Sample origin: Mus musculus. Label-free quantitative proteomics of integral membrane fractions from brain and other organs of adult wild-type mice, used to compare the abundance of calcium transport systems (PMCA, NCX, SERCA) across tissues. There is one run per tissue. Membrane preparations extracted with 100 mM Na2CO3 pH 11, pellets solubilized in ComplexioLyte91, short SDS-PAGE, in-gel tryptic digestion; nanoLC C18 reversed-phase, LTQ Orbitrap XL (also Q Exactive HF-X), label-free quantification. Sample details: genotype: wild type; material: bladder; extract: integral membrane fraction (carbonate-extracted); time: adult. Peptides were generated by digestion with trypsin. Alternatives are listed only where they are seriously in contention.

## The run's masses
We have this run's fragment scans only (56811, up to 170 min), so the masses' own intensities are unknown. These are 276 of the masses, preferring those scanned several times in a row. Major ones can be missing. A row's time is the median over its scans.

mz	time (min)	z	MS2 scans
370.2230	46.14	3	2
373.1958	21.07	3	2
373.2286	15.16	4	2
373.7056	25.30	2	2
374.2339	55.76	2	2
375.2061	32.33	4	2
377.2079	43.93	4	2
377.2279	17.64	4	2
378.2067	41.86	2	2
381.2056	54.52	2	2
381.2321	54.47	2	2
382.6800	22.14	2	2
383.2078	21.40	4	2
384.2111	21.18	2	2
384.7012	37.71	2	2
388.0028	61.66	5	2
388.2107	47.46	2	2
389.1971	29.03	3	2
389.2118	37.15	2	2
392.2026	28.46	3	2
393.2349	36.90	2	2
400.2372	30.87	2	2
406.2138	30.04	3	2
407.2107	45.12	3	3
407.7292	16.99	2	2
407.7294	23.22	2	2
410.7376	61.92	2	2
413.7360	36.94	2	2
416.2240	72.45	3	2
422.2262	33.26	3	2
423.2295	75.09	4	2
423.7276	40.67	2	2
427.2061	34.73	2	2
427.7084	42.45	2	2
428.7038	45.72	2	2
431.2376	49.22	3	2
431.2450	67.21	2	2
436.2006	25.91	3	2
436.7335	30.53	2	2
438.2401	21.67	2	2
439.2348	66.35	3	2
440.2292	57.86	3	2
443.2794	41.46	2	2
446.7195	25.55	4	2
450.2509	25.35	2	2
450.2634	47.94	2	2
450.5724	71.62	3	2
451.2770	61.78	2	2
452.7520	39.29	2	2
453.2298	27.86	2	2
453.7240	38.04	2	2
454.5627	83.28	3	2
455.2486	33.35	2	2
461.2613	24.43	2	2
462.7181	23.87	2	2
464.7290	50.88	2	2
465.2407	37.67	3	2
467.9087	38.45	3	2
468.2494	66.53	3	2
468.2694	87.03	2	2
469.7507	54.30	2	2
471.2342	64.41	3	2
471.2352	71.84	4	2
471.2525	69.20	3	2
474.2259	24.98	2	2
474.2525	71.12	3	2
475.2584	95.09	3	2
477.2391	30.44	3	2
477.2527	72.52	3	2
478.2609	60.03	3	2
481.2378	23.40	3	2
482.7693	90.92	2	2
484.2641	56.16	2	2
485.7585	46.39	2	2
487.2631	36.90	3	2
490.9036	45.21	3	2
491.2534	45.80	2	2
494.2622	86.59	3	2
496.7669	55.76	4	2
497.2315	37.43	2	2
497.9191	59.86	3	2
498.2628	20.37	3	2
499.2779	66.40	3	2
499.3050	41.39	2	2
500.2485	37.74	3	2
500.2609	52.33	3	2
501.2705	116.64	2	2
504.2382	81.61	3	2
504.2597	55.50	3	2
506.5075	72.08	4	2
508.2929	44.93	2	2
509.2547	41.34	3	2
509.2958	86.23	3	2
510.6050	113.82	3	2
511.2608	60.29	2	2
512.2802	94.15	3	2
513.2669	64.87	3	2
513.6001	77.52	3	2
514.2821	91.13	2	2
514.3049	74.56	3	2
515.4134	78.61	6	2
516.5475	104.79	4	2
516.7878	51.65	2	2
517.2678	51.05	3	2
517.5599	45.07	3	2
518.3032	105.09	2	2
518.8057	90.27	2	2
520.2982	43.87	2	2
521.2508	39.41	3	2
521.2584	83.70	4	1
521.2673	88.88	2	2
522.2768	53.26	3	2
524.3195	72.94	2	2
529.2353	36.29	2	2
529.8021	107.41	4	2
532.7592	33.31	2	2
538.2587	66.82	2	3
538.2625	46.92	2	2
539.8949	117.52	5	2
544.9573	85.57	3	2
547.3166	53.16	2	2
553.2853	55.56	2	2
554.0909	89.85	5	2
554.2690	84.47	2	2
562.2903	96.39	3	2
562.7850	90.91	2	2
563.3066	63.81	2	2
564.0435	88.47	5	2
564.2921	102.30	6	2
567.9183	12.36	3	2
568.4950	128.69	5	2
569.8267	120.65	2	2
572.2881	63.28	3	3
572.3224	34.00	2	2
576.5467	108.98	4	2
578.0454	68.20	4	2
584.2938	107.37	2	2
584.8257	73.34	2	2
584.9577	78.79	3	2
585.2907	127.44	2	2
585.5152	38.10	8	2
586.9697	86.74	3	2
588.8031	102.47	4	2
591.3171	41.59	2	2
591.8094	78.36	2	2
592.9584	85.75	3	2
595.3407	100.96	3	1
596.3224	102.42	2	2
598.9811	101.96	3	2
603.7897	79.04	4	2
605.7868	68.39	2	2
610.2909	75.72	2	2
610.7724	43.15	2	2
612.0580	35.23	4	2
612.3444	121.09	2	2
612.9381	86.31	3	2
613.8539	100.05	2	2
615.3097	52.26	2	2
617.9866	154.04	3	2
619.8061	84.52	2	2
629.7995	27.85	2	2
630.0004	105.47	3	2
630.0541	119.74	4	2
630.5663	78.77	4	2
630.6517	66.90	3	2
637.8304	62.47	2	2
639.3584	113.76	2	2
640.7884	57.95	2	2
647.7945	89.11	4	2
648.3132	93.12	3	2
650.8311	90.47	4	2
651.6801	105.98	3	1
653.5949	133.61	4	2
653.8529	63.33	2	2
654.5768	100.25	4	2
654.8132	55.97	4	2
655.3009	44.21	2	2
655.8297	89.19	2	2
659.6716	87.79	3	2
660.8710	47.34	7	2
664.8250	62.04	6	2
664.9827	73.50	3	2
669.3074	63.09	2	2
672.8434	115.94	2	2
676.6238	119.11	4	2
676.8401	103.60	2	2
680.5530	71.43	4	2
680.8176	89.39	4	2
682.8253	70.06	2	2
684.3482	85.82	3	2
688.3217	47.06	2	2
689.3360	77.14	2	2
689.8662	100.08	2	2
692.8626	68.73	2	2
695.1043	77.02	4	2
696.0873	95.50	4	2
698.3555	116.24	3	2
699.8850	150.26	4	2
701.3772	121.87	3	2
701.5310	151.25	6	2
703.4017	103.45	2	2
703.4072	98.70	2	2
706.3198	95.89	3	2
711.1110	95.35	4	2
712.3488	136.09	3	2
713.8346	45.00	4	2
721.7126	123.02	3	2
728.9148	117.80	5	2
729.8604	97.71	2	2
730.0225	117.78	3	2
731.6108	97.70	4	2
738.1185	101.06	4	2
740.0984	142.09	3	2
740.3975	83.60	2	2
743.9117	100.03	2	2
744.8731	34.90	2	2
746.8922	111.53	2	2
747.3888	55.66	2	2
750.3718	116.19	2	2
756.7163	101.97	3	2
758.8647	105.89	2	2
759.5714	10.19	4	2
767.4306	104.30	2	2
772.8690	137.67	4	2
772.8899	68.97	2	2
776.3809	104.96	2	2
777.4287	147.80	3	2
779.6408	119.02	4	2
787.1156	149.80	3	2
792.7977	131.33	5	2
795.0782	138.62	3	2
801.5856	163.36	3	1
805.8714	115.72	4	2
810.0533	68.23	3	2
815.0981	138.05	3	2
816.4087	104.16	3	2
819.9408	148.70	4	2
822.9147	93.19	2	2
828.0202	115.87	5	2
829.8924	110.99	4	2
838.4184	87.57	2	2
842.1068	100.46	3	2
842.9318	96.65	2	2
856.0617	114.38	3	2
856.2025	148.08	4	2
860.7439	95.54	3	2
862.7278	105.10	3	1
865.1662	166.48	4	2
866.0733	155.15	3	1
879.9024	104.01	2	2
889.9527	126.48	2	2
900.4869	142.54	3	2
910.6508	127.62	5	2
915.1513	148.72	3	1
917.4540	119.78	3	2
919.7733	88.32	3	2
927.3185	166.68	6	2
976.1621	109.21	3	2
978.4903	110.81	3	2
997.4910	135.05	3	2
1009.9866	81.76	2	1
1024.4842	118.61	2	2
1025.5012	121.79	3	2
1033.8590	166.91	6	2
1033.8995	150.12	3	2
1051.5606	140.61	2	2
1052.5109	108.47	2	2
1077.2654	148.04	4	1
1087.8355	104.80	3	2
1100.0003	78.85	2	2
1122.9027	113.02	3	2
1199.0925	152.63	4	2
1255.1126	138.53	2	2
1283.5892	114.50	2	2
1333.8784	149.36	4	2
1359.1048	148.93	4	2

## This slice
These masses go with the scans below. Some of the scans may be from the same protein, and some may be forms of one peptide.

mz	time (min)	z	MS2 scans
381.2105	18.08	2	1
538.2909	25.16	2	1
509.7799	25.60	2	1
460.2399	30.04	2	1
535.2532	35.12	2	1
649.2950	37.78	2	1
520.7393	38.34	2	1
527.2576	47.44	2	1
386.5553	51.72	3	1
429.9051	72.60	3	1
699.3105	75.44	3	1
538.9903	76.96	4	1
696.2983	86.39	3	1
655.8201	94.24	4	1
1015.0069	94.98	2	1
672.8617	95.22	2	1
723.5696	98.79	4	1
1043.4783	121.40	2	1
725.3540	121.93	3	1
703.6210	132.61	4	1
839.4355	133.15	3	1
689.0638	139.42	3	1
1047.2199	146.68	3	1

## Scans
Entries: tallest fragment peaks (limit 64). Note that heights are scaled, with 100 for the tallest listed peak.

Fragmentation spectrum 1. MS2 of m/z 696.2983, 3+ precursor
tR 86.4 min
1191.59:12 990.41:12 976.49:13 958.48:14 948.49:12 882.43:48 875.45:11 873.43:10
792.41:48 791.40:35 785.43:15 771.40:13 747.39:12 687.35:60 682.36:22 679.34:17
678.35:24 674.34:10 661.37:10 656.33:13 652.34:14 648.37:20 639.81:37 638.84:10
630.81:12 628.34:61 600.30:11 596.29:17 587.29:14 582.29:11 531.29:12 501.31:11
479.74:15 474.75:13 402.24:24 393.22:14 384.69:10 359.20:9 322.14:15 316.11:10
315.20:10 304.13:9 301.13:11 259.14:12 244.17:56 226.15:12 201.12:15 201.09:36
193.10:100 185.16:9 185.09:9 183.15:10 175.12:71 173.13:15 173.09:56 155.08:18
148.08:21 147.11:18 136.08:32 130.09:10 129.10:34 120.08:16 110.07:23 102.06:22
Explained peaks: y_1+ 147.11 | y_2+ 244.17 | y_3+ 315.20 | y_4+ 402.24 | y_5+ 501.31 | y_6+ 648.37 | y_7+ 785.43 | y_7++ 393.22 | y_8+ 948.49 | y_8++ 474.75 | b_2+ 201.09 | b_3+ 316.11 | y_1-H2O+ 129.10 | y_1-NH3+ 130.09 | y_2-H2O+ 226.15 | a_2+ 173.09 | immonium E 102.06 | immonium H 110.07 | immonium F 120.08 | immonium Y 136.08
Proposed sequence: AEDSGEYHC[+47.9847]VYHFVSAPK (0.80) or something else (0.20)

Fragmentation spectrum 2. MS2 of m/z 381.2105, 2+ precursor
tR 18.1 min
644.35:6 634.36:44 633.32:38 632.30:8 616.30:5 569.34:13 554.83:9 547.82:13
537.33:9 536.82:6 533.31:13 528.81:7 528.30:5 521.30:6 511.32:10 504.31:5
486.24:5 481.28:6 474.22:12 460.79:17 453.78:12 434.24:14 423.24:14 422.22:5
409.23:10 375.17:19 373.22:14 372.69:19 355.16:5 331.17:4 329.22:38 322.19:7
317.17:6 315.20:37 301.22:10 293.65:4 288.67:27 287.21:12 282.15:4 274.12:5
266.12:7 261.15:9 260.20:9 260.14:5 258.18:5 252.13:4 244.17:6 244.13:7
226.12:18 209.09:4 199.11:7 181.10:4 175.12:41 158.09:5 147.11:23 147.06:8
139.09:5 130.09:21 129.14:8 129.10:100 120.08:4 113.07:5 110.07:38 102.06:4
Explained peaks: y_1+ 147.11 | y_2+ 260.20 | y_6+ 633.32 | y_1-H2O+ 129.10 | y_1-NH3+ 130.09 | y_3-H2O+ 329.22 | y_6-NH3+ 616.30 | precursor-NH3++ 372.69
Proposed sequence: KGNDSLK (0.55) or something else (0.45)

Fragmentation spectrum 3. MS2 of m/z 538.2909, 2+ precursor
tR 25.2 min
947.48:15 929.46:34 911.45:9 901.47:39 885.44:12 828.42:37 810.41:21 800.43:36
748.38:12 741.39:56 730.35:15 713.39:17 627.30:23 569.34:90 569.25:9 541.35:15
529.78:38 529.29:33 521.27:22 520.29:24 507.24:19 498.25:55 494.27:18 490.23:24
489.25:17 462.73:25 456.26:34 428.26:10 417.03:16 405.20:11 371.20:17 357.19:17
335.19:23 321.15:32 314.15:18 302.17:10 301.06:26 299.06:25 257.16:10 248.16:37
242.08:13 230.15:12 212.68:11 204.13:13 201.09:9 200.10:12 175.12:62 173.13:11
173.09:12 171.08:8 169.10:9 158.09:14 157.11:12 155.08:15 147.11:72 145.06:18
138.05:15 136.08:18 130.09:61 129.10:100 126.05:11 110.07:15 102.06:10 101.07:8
Explained peaks: y_1+ 147.11 | y_2+ 248.16 | y_3+ 335.19 | y_4+ 507.24 | b_3+ 357.19 | b_4+ 456.26 | b_5+ 569.34 | b_6+ 741.39 | b_6++ 371.20 | b_7+ 828.42 | b_8+ 929.46 | y_1-H2O+ 129.10 | y_1-NH3+ 130.09 | y_2-H2O+ 230.15 | b_7-H2O+ 810.41 | b_8-H2O+ 911.45 | a_4+ 428.26 | a_5+ 541.35 | a_6+ 713.39 | a_7+ 800.43 | a_8+ 901.47 | precursor-H2O++ 529.29 | precursor-NH3++ 529.78 | internal-AE-CO 173.09 | internal-AE 201.09 | immonium E 102.06
Proposed sequence: RAEVLD[+57.0215]STK (0.90)

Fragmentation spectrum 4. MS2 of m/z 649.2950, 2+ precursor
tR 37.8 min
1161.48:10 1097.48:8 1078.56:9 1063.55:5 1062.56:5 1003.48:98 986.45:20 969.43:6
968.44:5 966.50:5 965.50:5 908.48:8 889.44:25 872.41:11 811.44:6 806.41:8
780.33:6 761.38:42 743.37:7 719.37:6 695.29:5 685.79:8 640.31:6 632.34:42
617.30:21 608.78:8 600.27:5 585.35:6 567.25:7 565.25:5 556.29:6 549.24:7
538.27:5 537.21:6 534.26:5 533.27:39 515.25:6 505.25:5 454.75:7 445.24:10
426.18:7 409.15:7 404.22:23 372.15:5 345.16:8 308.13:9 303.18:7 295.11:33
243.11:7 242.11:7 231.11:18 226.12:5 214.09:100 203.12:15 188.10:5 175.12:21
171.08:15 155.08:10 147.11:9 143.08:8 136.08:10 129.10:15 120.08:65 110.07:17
Explained peaks: y_1+ 175.12 | y_2+ 303.18 | y_3+ 404.22 | y_4+ 533.27 | y_5+ 632.34 | y_6+ 761.38 | y_7+ 889.44 | y_8+ 1003.48 | b_2+ 295.11 | b_3+ 409.15 | b_4+ 537.21 | y_4-H2O+ 515.25 | y_6-H2O+ 743.37 | y_7-NH3+ 872.41 | y_8-NH3+ 986.45 | y_9-NH3++ 567.25 | b_2-CH4SO+ 231.11 | b_3-CH4SO+ 345.16 | precursor-CH4SO++ 617.30 | internal-NQ 243.11 | internal-NQE 372.15 | immonium F 120.08
Proposed sequence: FM[+15.9949]NQEVETQR (0.99)

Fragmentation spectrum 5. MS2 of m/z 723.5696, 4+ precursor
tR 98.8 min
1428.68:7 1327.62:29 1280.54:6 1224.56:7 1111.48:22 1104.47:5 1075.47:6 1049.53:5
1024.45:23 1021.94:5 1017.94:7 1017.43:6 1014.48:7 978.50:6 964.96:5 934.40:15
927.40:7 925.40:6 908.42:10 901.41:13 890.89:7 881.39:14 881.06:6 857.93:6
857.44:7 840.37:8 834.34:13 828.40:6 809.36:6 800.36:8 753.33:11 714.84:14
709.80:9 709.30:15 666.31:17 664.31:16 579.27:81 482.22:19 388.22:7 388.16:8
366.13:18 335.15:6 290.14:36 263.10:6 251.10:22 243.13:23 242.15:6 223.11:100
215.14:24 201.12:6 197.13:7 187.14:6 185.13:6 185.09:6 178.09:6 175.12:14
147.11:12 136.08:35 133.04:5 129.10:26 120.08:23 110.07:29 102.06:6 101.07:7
Explained peaks: y_1+ 175.12 | y_2+ 335.15 | y_3+ 482.22 | y_4+ 579.27 | y_4++ 290.14 | y_5+ 666.31 | y_6+ 753.33 | y_7+ 840.37 | y_8+ 927.40 | y_9+ 1024.45 | y_10+ 1111.48 | y_11+ 1224.56 | y_23+++ 881.06 | b_2+ 251.10 | b_3+ 366.13 | b_14++ 834.34 | b_15++ 890.89 | b_16++ 934.40 | b_16-H2O++ 925.40 | b_18-NH3++ 1017.94 | b_20-H2O++ 1104.47 | a_2+ 223.11 | internal-SP 185.09 | internal-IS 201.12 | internal-DF 263.10 | immonium Q 101.07 | immonium H 110.07 | immonium F 120.08 | immonium C(cam) 133.04 | immonium Y 136.08 | y_23+++ iso1 881.39
Proposed sequence: SYDFISHC[+57.0215]ATQGYHISPSSSSPFC[+57.0215]R (0.99)

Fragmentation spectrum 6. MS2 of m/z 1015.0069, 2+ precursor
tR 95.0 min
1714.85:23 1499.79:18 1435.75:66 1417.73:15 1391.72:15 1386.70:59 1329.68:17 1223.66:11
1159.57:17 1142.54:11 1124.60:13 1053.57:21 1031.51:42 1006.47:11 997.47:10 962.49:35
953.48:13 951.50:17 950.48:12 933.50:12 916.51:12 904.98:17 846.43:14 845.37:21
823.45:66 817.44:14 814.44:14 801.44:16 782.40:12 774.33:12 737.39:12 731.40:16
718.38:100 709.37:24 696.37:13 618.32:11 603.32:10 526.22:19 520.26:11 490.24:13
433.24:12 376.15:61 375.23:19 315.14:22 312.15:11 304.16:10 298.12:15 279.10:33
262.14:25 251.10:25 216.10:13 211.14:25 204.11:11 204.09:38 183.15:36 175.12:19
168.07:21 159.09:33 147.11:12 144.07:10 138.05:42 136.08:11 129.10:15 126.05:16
Explained peaks: y_1+ 175.12 | y_2+ 304.16 | y_5+ 618.32 | y_6+ 731.40 | y_7+ 846.43 | y_9+ 1031.51 | y_10+ 1159.57 | y_12+ 1329.68 | y_13+ 1386.70 | y_14+ 1499.79 | y_16+ 1714.85 | b_2+ 315.14 | y_10-NH3+ 1142.54 | b_2-NH3+ 298.12 | immonium W 159.09
Proposed sequence: WQSQLGGLQGQDLSQVER (0.99)

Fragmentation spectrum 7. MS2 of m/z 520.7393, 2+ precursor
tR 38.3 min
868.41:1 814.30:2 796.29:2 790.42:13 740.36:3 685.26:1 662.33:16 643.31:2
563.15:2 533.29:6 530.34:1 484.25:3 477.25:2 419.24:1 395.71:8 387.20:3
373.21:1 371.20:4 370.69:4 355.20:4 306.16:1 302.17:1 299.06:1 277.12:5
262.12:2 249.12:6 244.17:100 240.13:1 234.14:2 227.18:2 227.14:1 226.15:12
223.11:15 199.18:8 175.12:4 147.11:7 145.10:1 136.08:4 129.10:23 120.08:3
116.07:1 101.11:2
Explained peaks: y_1+ 147.11 | y_2+ 234.14 | y_3+ 371.20 | y_5+ 685.26 | y_6+ 814.30 | b_2+ 227.18 | y_1-H2O+ 129.10 | y_6-H2O+ 796.29 | a_2+ 199.18 | immonium K 101.11 | immonium Y 136.08
Proposed sequence: LIEYC[+47.9847]HSK (0.40) or something else (0.60)

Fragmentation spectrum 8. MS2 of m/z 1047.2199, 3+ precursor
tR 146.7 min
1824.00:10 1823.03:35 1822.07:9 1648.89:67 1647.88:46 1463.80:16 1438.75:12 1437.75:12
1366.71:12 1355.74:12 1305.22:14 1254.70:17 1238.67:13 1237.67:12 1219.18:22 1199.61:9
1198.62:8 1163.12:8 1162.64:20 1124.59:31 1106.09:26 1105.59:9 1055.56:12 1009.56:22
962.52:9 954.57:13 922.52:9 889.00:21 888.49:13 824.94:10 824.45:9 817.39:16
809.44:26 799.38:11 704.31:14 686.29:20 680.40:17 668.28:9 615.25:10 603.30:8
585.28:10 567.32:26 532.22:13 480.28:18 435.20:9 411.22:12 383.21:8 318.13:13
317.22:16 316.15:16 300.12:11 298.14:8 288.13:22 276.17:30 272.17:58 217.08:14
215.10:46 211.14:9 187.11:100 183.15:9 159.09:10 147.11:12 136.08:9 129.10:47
Explained peaks: y_1+ 147.11 | y_3+ 317.22 | y_4+ 480.28 | y_5+ 567.32 | y_6+ 680.40 | y_7+ 809.44 | y_8+ 922.52 | y_9+ 1009.56 | y_10+ 1124.59 | y_11+ 1237.67 | y_12+ 1366.71 | y_13+ 1437.75 | y_15+ 1647.88 | y_15++ 824.45 | y_16++ 888.49 | y_19++ 1105.59 | b_2+ 215.10 | b_3+ 316.15 | b_5+ 532.22 | b_7+ 704.31 | b_8+ 817.39 | y_1-H2O+ 129.10 | b_3-H2O+ 298.14 | b_8-H2O+ 799.38 | b_11-H2O+ 1199.61 | a_2+ 187.11 | internal-PL-CO 183.15 | internal-PL 211.14 | internal-TD 217.08 | internal-FK 276.17 | internal-TW 288.13 | internal-TDT-H2O 300.12 | internal-TDT 318.13 | internal-PLAE 411.22 | internal-TWF 435.20 | immonium Y 136.08 | immonium W 159.09 | y_16++ iso1 889.00 | y_11+ iso1 1238.67 | y_13+ iso1 1438.75 | y_15+ iso1 1648.89
Proposed sequence: DVTDTTALITWFKPLAEIDSIELSYGIK (0.99)

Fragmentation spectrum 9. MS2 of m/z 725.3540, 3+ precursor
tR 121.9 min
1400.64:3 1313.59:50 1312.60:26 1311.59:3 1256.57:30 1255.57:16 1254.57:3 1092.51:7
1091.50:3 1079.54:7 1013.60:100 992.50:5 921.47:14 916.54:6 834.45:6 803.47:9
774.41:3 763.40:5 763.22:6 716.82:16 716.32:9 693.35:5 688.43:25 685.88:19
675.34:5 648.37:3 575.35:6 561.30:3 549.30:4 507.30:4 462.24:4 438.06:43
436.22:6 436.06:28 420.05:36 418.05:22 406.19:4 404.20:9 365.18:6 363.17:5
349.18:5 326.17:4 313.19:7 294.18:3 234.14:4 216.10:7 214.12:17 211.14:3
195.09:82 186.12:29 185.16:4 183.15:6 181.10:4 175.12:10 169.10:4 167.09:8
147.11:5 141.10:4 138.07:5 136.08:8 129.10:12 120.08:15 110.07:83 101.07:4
Explained peaks: y_1+ 147.11 | y_2+ 234.14 | y_3+ 365.18 | y_4+ 436.22 | y_5+ 549.30 | y_6+ 648.37 | y_7+ 763.40 | y_8+ 834.45 | y_9+ 921.47 | y_10+ 992.50 | y_11+ 1079.54 | y_13+ 1313.59 | y_14+ 1400.64 | b_2+ 214.12 | b_3+ 313.19 | b_6+ 675.34 | b_7+ 774.41 | y_1-H2O+ 129.10 | a_2+ 186.12 | internal-SQF 363.17 | internal-VSQF 462.24 | immonium Q 101.07 | immonium F 120.08
Proposed sequence: NVVSQFVSSM[+15.9949]SASADVLAMSK (0.99)

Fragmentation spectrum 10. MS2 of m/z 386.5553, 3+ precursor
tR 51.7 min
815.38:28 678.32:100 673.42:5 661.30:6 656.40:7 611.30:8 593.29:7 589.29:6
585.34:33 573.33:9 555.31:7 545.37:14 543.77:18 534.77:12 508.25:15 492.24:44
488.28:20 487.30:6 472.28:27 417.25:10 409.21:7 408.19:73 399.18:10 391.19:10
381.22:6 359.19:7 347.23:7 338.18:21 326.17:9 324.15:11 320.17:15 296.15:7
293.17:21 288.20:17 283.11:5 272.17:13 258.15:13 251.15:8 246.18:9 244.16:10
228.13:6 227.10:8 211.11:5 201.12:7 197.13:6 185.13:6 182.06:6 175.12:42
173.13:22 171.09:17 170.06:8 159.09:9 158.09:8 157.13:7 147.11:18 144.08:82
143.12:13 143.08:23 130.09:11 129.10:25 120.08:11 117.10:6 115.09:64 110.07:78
Explained peaks: y_1+ 175.12 | y_2+ 288.20 | y_3+ 417.25 | y_4+ 488.28 | y_5+ 585.34 | y_5++ 293.17 | b_2+ 258.15 | b_3+ 359.19 | b_4+ 472.28 | b_5+ 573.33 | y_1-NH3+ 158.09 | b_5-H2O+ 555.31 | internal-TPAE 399.18
Proposed sequence: KETLTPAELR (0.99)
Looks chimeric with: AASLHWTSER (3+, m/z 386.53): b_2+ 143.08 | y_3+ 391.19 | y_4+ 492.24 | y_5+ 678.32 | y_6+ 815.38

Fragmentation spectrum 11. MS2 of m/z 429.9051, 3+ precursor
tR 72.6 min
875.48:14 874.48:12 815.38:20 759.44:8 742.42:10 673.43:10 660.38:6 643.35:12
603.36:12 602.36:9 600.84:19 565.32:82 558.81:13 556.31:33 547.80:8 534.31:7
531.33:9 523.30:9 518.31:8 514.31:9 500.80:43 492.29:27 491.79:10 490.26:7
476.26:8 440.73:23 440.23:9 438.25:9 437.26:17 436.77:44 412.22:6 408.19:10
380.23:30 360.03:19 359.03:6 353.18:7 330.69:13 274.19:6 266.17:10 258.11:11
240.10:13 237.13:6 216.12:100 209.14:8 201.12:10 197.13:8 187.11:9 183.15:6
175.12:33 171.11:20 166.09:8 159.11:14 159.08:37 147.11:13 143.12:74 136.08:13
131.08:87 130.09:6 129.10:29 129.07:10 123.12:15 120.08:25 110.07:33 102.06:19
Explained peaks: y_1+ 175.12 | y_4+ 531.33 | y_4++ 266.17 | y_5+ 660.38 | y_5++ 330.69 | y_6+ 759.44 | y_6++ 380.23 | y_7++ 436.77 | y_8++ 500.80 | y_9++ 565.32 | y_10++ 600.84 | b_2+ 159.08 | y_4-NH3+ 514.31 | y_5-NH3+ 643.35 | y_6-NH3+ 742.42 | y_8-H2O++ 491.79 | y_8-NH3++ 492.29 | y_9-H2O++ 556.31 | a_2+ 131.08 | internal-SI 201.12 | internal-EQ-H2O 240.10 | internal-EQ 258.11 | immonium E 102.06
Proposed sequence: SAEQIVESIRR (0.99)

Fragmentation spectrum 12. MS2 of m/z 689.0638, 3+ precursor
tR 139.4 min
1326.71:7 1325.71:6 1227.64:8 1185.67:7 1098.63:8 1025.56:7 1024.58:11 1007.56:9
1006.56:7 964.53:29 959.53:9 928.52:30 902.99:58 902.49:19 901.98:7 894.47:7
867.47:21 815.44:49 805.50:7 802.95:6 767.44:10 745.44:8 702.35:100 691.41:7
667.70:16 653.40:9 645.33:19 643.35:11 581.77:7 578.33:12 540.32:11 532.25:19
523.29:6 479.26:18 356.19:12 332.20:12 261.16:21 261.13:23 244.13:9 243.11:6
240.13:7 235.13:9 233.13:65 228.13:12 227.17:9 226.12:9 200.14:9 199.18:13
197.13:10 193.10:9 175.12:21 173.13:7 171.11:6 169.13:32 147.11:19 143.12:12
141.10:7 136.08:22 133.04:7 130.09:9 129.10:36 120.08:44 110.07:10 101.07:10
Explained peaks: y_1+ 175.12 | y_4+ 532.25 | y_5+ 645.33 | y_6+ 702.35 | y_7+ 815.44 | y_8+ 928.52 | y_10+ 1098.63 | y_11+ 1185.67 | b_2+ 228.13 | b_3+ 356.19 | b_5+ 540.32 | b_6+ 653.40 | b_7+ 767.44 | b_10+ 1024.58 | b_5-NH3+ 523.29 | b_10-H2O+ 1006.56 | a_2+ 200.14 | immonium Q 101.07
Proposed sequence: LNQLAINLSGIILGINQDR (0.99)

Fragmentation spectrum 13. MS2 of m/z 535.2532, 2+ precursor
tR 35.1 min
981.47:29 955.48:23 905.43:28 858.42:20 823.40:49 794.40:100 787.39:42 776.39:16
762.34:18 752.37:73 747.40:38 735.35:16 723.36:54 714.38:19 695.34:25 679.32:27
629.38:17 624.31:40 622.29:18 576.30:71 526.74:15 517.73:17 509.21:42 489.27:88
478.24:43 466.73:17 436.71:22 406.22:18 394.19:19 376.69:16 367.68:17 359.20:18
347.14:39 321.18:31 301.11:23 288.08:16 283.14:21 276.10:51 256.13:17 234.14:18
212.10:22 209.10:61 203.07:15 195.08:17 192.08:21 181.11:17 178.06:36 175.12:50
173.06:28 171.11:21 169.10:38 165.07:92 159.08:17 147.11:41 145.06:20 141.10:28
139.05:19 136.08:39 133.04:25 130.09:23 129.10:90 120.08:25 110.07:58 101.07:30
Explained peaks: y_1+ 147.11 | y_2+ 234.14 | y_3+ 321.18 | y_5+ 489.27 | y_6+ 576.30 | y_7+ 723.36 | y_8+ 794.40 | b_2+ 276.10 | b_3+ 347.14 | y_1-H2O+ 129.10 | y_1-NH3+ 130.09 | y_8-H2O+ 776.39 | y_9-NH3+ 905.43 | b_2-CH4SO+ 212.10 | b_3-CH4SO+ 283.14 | precursor-NH3++ 526.74 | internal-SPA 256.13 | immonium Q 101.07 | immonium F 120.08
Proposed sequence: M[+15.9949]QAFSPASSK (0.99)

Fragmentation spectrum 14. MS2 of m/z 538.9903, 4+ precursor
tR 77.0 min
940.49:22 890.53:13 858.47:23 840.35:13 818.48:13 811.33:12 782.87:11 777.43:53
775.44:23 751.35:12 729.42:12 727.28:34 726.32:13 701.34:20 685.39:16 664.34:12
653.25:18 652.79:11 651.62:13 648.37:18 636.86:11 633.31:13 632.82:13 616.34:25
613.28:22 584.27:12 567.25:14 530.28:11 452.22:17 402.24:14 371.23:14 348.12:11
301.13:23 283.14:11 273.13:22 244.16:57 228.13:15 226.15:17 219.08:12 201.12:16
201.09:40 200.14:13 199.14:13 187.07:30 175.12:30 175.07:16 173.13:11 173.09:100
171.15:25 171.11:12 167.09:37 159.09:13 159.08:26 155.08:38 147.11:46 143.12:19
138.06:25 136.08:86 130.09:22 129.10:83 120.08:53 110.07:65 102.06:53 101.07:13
Explained peaks: y_1+ 147.11 | y_2+ 244.16 | y_4+ 402.24 | y_6+ 648.37 | y_10++ 632.82 | y_11++ 701.34 | y_12++ 782.87 | y_14+++ 584.27 | y_15+++ 613.28 | y_16+++ 651.62 | b_2+ 201.09 | y_1-H2O+ 129.10 | y_1-NH3+ 130.09 | y_2-H2O+ 226.15 | a_2+ 173.09 | immonium E 102.06 | immonium H 110.07 | immonium F 120.08 | immonium Y 136.08
Proposed sequence: AEDSGEYHC[+57.0215]VYH[+57.0215]FVSAPK (0.55) or AEDSGEYH[+57.0215]C[+57.0215]VYHFVSAPK (0.15) or something else (0.30)

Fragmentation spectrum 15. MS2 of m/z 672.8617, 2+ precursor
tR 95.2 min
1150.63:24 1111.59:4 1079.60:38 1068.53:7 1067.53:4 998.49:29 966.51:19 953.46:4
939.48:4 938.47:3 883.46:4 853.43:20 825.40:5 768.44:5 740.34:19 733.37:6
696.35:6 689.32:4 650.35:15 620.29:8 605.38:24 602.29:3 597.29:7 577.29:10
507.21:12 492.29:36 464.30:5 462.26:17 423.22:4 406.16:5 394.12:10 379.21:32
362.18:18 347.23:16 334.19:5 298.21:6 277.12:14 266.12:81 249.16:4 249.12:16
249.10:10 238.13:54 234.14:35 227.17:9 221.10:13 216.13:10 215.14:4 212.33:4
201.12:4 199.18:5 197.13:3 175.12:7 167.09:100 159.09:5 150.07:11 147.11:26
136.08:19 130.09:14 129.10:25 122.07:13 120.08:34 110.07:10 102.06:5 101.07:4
Explained peaks: none made
Proposed sequence: not identified
Some peaks fit a peptide that may have been co-isolated: FEELEVSSFEK (2+, m/z 672.32): y_1+ 147.11 | b_2+ 277.12 | b_3+ 406.16 | y_3+ 423.22 | y_5+ 597.29 | y_6+ 696.35 | y_7+ 825.40 | y_9+ 1067.53

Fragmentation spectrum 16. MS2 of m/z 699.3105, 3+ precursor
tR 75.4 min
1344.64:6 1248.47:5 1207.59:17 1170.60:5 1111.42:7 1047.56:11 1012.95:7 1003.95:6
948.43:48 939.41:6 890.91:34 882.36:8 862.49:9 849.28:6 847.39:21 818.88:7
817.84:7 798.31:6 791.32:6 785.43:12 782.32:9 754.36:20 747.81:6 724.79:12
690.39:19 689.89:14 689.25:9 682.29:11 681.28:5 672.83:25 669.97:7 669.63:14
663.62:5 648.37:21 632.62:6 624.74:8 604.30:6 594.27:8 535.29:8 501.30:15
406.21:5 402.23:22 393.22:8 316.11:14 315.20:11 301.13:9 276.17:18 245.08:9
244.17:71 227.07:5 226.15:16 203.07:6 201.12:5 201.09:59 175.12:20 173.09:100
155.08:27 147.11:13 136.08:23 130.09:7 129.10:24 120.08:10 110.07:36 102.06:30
Explained peaks: y_1+ 147.11 | y_2+ 244.17 | y_3+ 315.20 | y_4+ 402.23 | y_5+ 501.30 | y_6+ 648.37 | y_7+ 785.43 | y_7++ 393.22 | y_9+ 1047.56 | y_10+ 1207.59 | y_10++ 604.30 | y_11+ 1344.64 | y_11++ 672.83 | y_12++ 754.36 | y_13++ 818.88 | y_14++ 847.39 | y_15++ 890.91 | y_15+++ 594.27 | y_16++ 948.43 | y_16+++ 632.62 | y_17++ 1012.95 | b_2+ 201.09 | b_3+ 316.11 | b_12++ 724.79 | b_13++ 798.31 | y_1-H2O+ 129.10 | y_1-NH3+ 130.09 | y_2-H2O+ 226.15 | y_16-H2O++ 939.41 | y_17-H2O++ 1003.95 | b_15-H2O++ 882.36 | a_2+ 173.09 | internal-DS 203.07 | internal-ED-H2O 227.07 | internal-ED 245.08 | internal-YH 301.13 | immonium E 102.06 | immonium H 110.07 | immonium F 120.08 | immonium Y 136.08
Proposed sequence: AEDSGEYHC[+57.0215]VYHFVSAPK (0.99)

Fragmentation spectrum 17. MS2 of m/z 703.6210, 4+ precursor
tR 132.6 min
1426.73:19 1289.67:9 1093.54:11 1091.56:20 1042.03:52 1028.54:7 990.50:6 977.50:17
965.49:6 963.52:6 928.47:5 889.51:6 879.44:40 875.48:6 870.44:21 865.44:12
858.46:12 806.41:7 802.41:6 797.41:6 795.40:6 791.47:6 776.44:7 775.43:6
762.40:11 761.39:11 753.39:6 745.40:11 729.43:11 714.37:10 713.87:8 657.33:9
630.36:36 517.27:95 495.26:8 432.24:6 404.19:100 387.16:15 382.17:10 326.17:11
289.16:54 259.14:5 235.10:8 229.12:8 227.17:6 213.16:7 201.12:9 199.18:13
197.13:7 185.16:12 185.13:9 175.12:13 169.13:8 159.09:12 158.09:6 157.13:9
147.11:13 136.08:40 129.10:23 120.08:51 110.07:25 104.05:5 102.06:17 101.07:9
Explained peaks: y_1+ 175.12 | y_3+ 289.16 | y_4+ 404.19 | y_5+ 517.27 | y_5++ 259.14 | y_6+ 630.36 | y_7+ 729.43 | y_8+ 858.46 | b_2+ 235.10 | b_3+ 382.17 | b_4+ 495.26 | b_6+ 745.40 | b_8+ 965.49 | b_9+ 1093.54 | b_11+ 1289.67 | b_12+ 1426.73 | b_12++ 713.87 | b_13++ 762.40 | b_15++ 879.44 | b_17++ 977.50 | b_18++ 1042.03 | b_19++ 1091.56 | y_1-NH3+ 158.09 | y_4-NH3+ 387.16 | b_13-H2O++ 753.39 | b_15-H2O++ 870.44 | internal-PV-CO 169.13 | internal-VL-CO 185.16 | internal-PV 197.13 | internal-LL-CO 199.18 | internal-VE-CO 201.12 | internal-VL 213.16 | internal-LL 227.17 | internal-VE 229.12 | internal-PVE 326.17 | internal-PSFPVE 657.33 | immonium Q 101.07 | immonium E 102.06 | immonium H 110.07 | immonium F 120.08 | immonium Y 136.08 | b_12++ iso1 714.37
Proposed sequence: YAFLLHGYQPVHPSFPVEVLIN[+0.9840]GGR (0.99)

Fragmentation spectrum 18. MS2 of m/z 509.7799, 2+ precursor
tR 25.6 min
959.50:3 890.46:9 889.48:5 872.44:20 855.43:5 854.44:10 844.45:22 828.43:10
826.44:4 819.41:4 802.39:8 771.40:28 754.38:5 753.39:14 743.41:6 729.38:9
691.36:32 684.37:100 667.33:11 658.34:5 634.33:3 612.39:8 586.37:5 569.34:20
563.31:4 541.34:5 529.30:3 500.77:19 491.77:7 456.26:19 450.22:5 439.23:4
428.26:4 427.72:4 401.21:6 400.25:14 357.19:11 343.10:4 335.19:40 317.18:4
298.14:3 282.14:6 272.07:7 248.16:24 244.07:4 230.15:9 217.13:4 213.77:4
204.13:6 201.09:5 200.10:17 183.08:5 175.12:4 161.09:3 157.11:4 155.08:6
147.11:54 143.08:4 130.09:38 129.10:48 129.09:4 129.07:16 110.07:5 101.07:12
Against scan 3, this peptide measures about 57.02 Da lighter. The peaks in common include scan 3's b_3+, b_4+, b_5+, y_1+, y_2+ and y_3+. Moved by the same mass: scan 3's b_6+ to 684.37, b_7+ to 771.40, b_8+ to 872.44, y_4+ to 450.22.
Explained peaks: y_1+ 147.11 | y_2+ 248.16 | y_3+ 335.19 | y_4+ 450.22 | y_5+ 563.31 | b_3+ 357.19 | b_4+ 456.26 | b_5+ 569.34 | b_6+ 684.37 | b_7+ 771.40 | b_8+ 872.44 | y_1-H2O+ 129.10 | y_1-NH3+ 130.09 | y_2-H2O+ 230.15 | y_3-H2O+ 317.18 | y_8-H2O+ 844.45 | b_4-NH3+ 439.23 | b_6-NH3+ 667.33 | b_7-H2O+ 753.39 | b_8-H2O+ 854.44 | b_8-NH3+ 855.43 | b_8-H2O++ 427.72 | a_4+ 428.26 | a_5+ 541.34 | precursor-H2O++ 500.77 | internal-AE-H2O 183.08 | internal-AE 201.09
Proposed sequence: RAEVLDSTK (0.99)

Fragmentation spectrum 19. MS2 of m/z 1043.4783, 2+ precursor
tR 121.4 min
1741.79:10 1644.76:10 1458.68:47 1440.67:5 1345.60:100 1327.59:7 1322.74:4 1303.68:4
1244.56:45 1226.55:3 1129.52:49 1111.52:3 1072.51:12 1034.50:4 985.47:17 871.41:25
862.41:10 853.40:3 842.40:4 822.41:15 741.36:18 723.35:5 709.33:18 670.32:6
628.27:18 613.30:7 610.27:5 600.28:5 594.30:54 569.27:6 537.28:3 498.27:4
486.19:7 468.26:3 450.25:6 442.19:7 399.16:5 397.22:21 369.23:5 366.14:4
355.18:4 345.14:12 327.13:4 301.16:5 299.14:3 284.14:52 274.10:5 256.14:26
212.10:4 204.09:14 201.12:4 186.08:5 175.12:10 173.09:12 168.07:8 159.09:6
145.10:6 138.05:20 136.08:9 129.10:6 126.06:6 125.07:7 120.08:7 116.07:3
Explained peaks: y_1+ 175.12 | y_4+ 450.25 | y_5+ 537.28 | y_6+ 594.30 | y_7+ 709.33 | y_8+ 822.41 | y_9+ 985.47 | y_10+ 1072.51 | y_11+ 1129.52 | y_12+ 1244.56 | y_13+ 1345.60 | y_14+ 1458.68 | y_15+ 1644.76 | y_16++ 871.41 | b_2+ 173.09 | b_4+ 345.14 | b_5+ 442.19 | b_6+ 628.27 | b_7+ 741.36 | b_8+ 842.40 | y_11-H2O+ 1111.52 | y_12-H2O+ 1226.55 | y_13-H2O+ 1327.59 | y_14-H2O+ 1440.67 | y_16-H2O++ 862.41 | b_3-H2O+ 212.10 | b_4-H2O+ 327.13 | b_6-H2O+ 610.27 | b_7-H2O+ 723.35 | a_2+ 145.10 | a_6+ 600.28 | internal-PW-CO 256.14 | internal-TGD 274.10 | internal-PW 284.14 | internal-PWL 397.22 | internal-DPW 399.16 | internal-PWLT 498.27 | internal-PWLTD 613.30 | internal-PWLTDG 670.32 | immonium F 120.08 | immonium Y 136.08 | immonium W 159.09
Proposed sequence: ATGDPWLTDGSYLDGSGFAR (0.99)

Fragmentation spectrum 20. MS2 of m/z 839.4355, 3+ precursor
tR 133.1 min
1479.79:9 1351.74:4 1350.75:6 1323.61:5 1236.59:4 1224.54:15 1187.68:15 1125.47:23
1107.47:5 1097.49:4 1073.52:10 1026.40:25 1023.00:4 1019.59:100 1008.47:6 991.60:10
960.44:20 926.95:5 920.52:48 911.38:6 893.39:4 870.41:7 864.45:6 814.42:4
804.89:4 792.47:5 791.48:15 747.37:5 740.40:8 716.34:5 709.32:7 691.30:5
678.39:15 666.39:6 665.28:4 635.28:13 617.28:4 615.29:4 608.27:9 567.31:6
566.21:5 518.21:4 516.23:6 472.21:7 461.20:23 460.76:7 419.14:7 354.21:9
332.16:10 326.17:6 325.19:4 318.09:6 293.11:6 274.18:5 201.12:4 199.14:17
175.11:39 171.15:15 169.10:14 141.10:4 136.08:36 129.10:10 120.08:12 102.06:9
Explained peaks: y_2+ 175.11 | y_3+ 274.18 | b_4+ 354.21 | b_7+ 678.39 | b_8+ 791.48 | b_9+ 920.52 | b_9++ 460.76 | b_10+ 1019.59 | b_12+ 1187.68 | b_13+ 1350.75 | b_14+ 1479.79 | b_14++ 740.40 | b_16++ 864.45 | b_19++ 1023.00 | b_2-NH3+ 169.10 | a_10+ 991.60 | internal-VV-CO 171.15 | internal-VV 199.14 | internal-YE 293.11 | internal-SDD 318.09 | internal-PLN 325.19 | internal-EVP 326.17 | internal-PAY 332.16 | internal-TSDD 419.14 | internal-PAYE 461.20 | internal-PAYEF 608.27 | internal-PAYEFT 709.32 | immonium E 102.06 | immonium F 120.08 | immonium Y 136.08
Proposed sequence: KGPAPLNLEVPAYEFTSDDVVVVG (0.99)

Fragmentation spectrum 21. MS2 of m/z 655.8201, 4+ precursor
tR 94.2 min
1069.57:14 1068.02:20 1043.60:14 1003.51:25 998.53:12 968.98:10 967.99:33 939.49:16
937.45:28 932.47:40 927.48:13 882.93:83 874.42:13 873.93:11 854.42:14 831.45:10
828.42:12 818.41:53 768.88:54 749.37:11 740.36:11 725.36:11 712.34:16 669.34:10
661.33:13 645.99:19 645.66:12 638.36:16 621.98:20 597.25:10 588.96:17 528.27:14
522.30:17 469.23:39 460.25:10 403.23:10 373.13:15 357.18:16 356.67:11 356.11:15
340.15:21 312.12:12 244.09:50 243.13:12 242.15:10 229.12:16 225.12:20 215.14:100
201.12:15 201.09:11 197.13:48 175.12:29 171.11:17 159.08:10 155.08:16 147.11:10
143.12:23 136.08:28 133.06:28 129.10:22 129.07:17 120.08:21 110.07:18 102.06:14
Explained peaks: y_1+ 175.12 | y_3+ 403.23 | y_5+ 712.34 | y_5++ 356.67 | y_7+ 937.45 | y_7++ 469.23 | y_10++ 661.33 | y_11++ 725.36 | y_12++ 768.88 | y_13++ 818.41 | y_14++ 882.93 | y_14+++ 588.96 | y_15++ 932.47 | y_15+++ 621.98 | y_16++ 967.99 | y_16+++ 645.66 | y_17++ 1003.51 | y_17+++ 669.34 | y_18++ 1068.02 | b_2+ 243.13 | y_14-H2O++ 873.93 | y_14-NH3++ 874.42 | b_2-H2O+ 225.12 | b_3-H2O+ 340.15 | b_5-H2O+ 597.25 | a_1+ 102.06 | a_2+ 215.14 | internal-AV-CO 143.12 | internal-AV 171.11 | internal-EA 201.09 | internal-ID-CO 201.12 | internal-ID 229.12 | internal-QL 242.15 | internal-DQ 244.09 | internal-IDQ 357.18 | internal-DQE 373.13 | immonium H 110.07 | y_16+++ iso1 645.99
Proposed sequence: EIDQEAAVEVSQLRDPQH[+57.0215]DLDR (0.45) or EIDQEAAVEVSQLRDPQHD[+57.0215]LDR (0.20) or EIDQEAAVEVSQLRDPQHDLD[+57.0215]R (0.10) or something else (0.25)

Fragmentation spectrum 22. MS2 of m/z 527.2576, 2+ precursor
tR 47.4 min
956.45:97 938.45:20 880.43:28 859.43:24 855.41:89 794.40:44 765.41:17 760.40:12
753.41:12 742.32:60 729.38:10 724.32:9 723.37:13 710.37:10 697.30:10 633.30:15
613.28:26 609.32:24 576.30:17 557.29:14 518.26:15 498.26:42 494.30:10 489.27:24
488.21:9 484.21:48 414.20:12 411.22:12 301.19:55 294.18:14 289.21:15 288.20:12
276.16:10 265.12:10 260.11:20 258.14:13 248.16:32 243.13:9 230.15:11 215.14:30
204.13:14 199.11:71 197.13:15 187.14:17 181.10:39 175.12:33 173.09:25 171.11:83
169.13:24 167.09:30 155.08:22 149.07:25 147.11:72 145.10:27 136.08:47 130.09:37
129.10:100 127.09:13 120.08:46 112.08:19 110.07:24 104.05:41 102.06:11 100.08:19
Compared with scan 13, this peptide measures about 15.99 Da lighter. Shared peaks include scan 13's y_1+, y_5+, y_6+, y_7+ and y_8+. Shifted by that mass: scan 13's b_2+ to 260.11.
Explained peaks: y_1+ 147.11 | y_5+ 489.27 | y_6+ 576.30 | y_7+ 723.37 | y_8+ 794.40 | b_2+ 260.11 | y_1-H2O+ 129.10 | y_1-NH3+ 130.09 | precursor-H2O++ 518.26 | immonium M 104.05 | immonium F 120.08
Proposed sequence: MQAFSPASSK (0.98)

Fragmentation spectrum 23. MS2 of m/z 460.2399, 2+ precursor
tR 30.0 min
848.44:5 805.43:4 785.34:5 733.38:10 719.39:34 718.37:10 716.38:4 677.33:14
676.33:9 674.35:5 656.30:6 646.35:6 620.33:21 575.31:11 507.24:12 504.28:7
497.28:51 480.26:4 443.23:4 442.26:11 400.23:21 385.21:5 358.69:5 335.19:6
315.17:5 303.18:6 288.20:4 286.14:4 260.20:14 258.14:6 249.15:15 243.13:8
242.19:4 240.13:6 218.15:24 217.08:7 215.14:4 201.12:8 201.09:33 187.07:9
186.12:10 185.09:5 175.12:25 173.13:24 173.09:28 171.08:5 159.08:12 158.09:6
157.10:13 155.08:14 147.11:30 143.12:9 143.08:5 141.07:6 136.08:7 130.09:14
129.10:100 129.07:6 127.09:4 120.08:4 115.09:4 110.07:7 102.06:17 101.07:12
Against scan 3, this peptide measures about 156.10 Da lighter. Shared peaks include that scan's y_1+, y_3+ and y_4+. Moved by the same mass: that scan's b_3+ to 201.09 (b_2+ here).
Explained peaks: y_1+ 147.11 | y_3+ 335.19 | y_4+ 507.24 | y_5+ 620.33 | y_6+ 719.39 | y_7+ 848.44 | b_2+ 201.09 | y_1-H2O+ 129.10 | y_1-NH3+ 130.09 | a_2+ 173.09 | internal-VLD[+57.0215] 385.21 | immonium E 102.06
Proposed sequence: AEVLD[+57.0215]STK (0.90)

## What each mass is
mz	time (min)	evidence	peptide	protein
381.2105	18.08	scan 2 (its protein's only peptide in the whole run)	KGNDSLK (uncertain)	Gabrr1, if the peptide is right (rests on one peptide)
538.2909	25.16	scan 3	RAEVLD[+57.0215]STK	Uqcrfs1
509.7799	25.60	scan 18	RAEVLDSTK	Uqcrfs1
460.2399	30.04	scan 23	AEVLD[+57.0215]STK	Uqcrfs1
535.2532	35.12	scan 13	M[+15.9949]QAFSPASSK	Lama5
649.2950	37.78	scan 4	FM[+15.9949]NQEVETQR	Lama5
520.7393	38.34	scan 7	LIEYC[+47.9847]HSK (only a guess)	Akr1b1, if the peptide is right
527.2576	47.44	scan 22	MQAFSPASSK	Lama5
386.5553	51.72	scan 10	KETLTPAELR	S100a14
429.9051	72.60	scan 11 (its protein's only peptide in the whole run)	SAEQIVESIRR	Sco2 (rests on one peptide)
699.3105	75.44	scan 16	AEDSGEYHC[+57.0215]VYHFVSAPK	Nptn
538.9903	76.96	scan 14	AEDSGEYHC[+57.0215]VYH[+57.0215]FVSAPK (uncertain)	Nptn, if the peptide is right
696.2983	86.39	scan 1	AEDSGEYHC[+47.9847]VYHFVSAPK (uncertain)	Nptn, if the peptide is right
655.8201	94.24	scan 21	EIDQEAAVEVSQLRDPQH[+57.0215]DLDR (only a guess)	Uqcrfs1, if the peptide is right
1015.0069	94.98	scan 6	WQSQLGGLQGQDLSQVER	Lama5
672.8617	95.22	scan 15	not assigned	-
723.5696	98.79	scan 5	SYDFISHC[+57.0215]ATQGYHISPSSSSPFC[+57.0215]R	Lama5
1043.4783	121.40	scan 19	ATGDPWLTDGSYLDGSGFAR	Lama5
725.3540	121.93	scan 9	NVVSQFVSSM[+15.9949]SASADVLAMSK	Uqcrfs1
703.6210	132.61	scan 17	YAFLLHGYQPVHPSFPVEVLIN[+0.9840]GGR	Lama5
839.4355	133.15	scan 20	KGPAPLNLEVPAYEFTSDDVVVVG	Uqcrfs1
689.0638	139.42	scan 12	LNQLAINLSGIILGINQDR	Lama5
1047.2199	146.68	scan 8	DVTDTTALITWFKPLAEIDSIELSYGIK	Tnc

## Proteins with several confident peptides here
- Scans 3, 9, 18, 20 and 23: 4 peptides of Cytochrome b-c1 complex subunit Rieske, mitochondrial (Uqcrfs1, Q9CR68). These scans cover residues 93-101, 131-151 and 251-274 of its 274 residues. Scan 21 may belong here too.
- Scans 4, 5, 6, 12, 13, 17, 19 and 22: 7 peptides of Laminin subunit alpha-5 (Lama5, Q61001). These scans cover residues 1304-1328, 1402-1426, 2474-2483, 2497-2515, 2662-2679, 2938-2957 and 3189-3198 of its 3718 residues.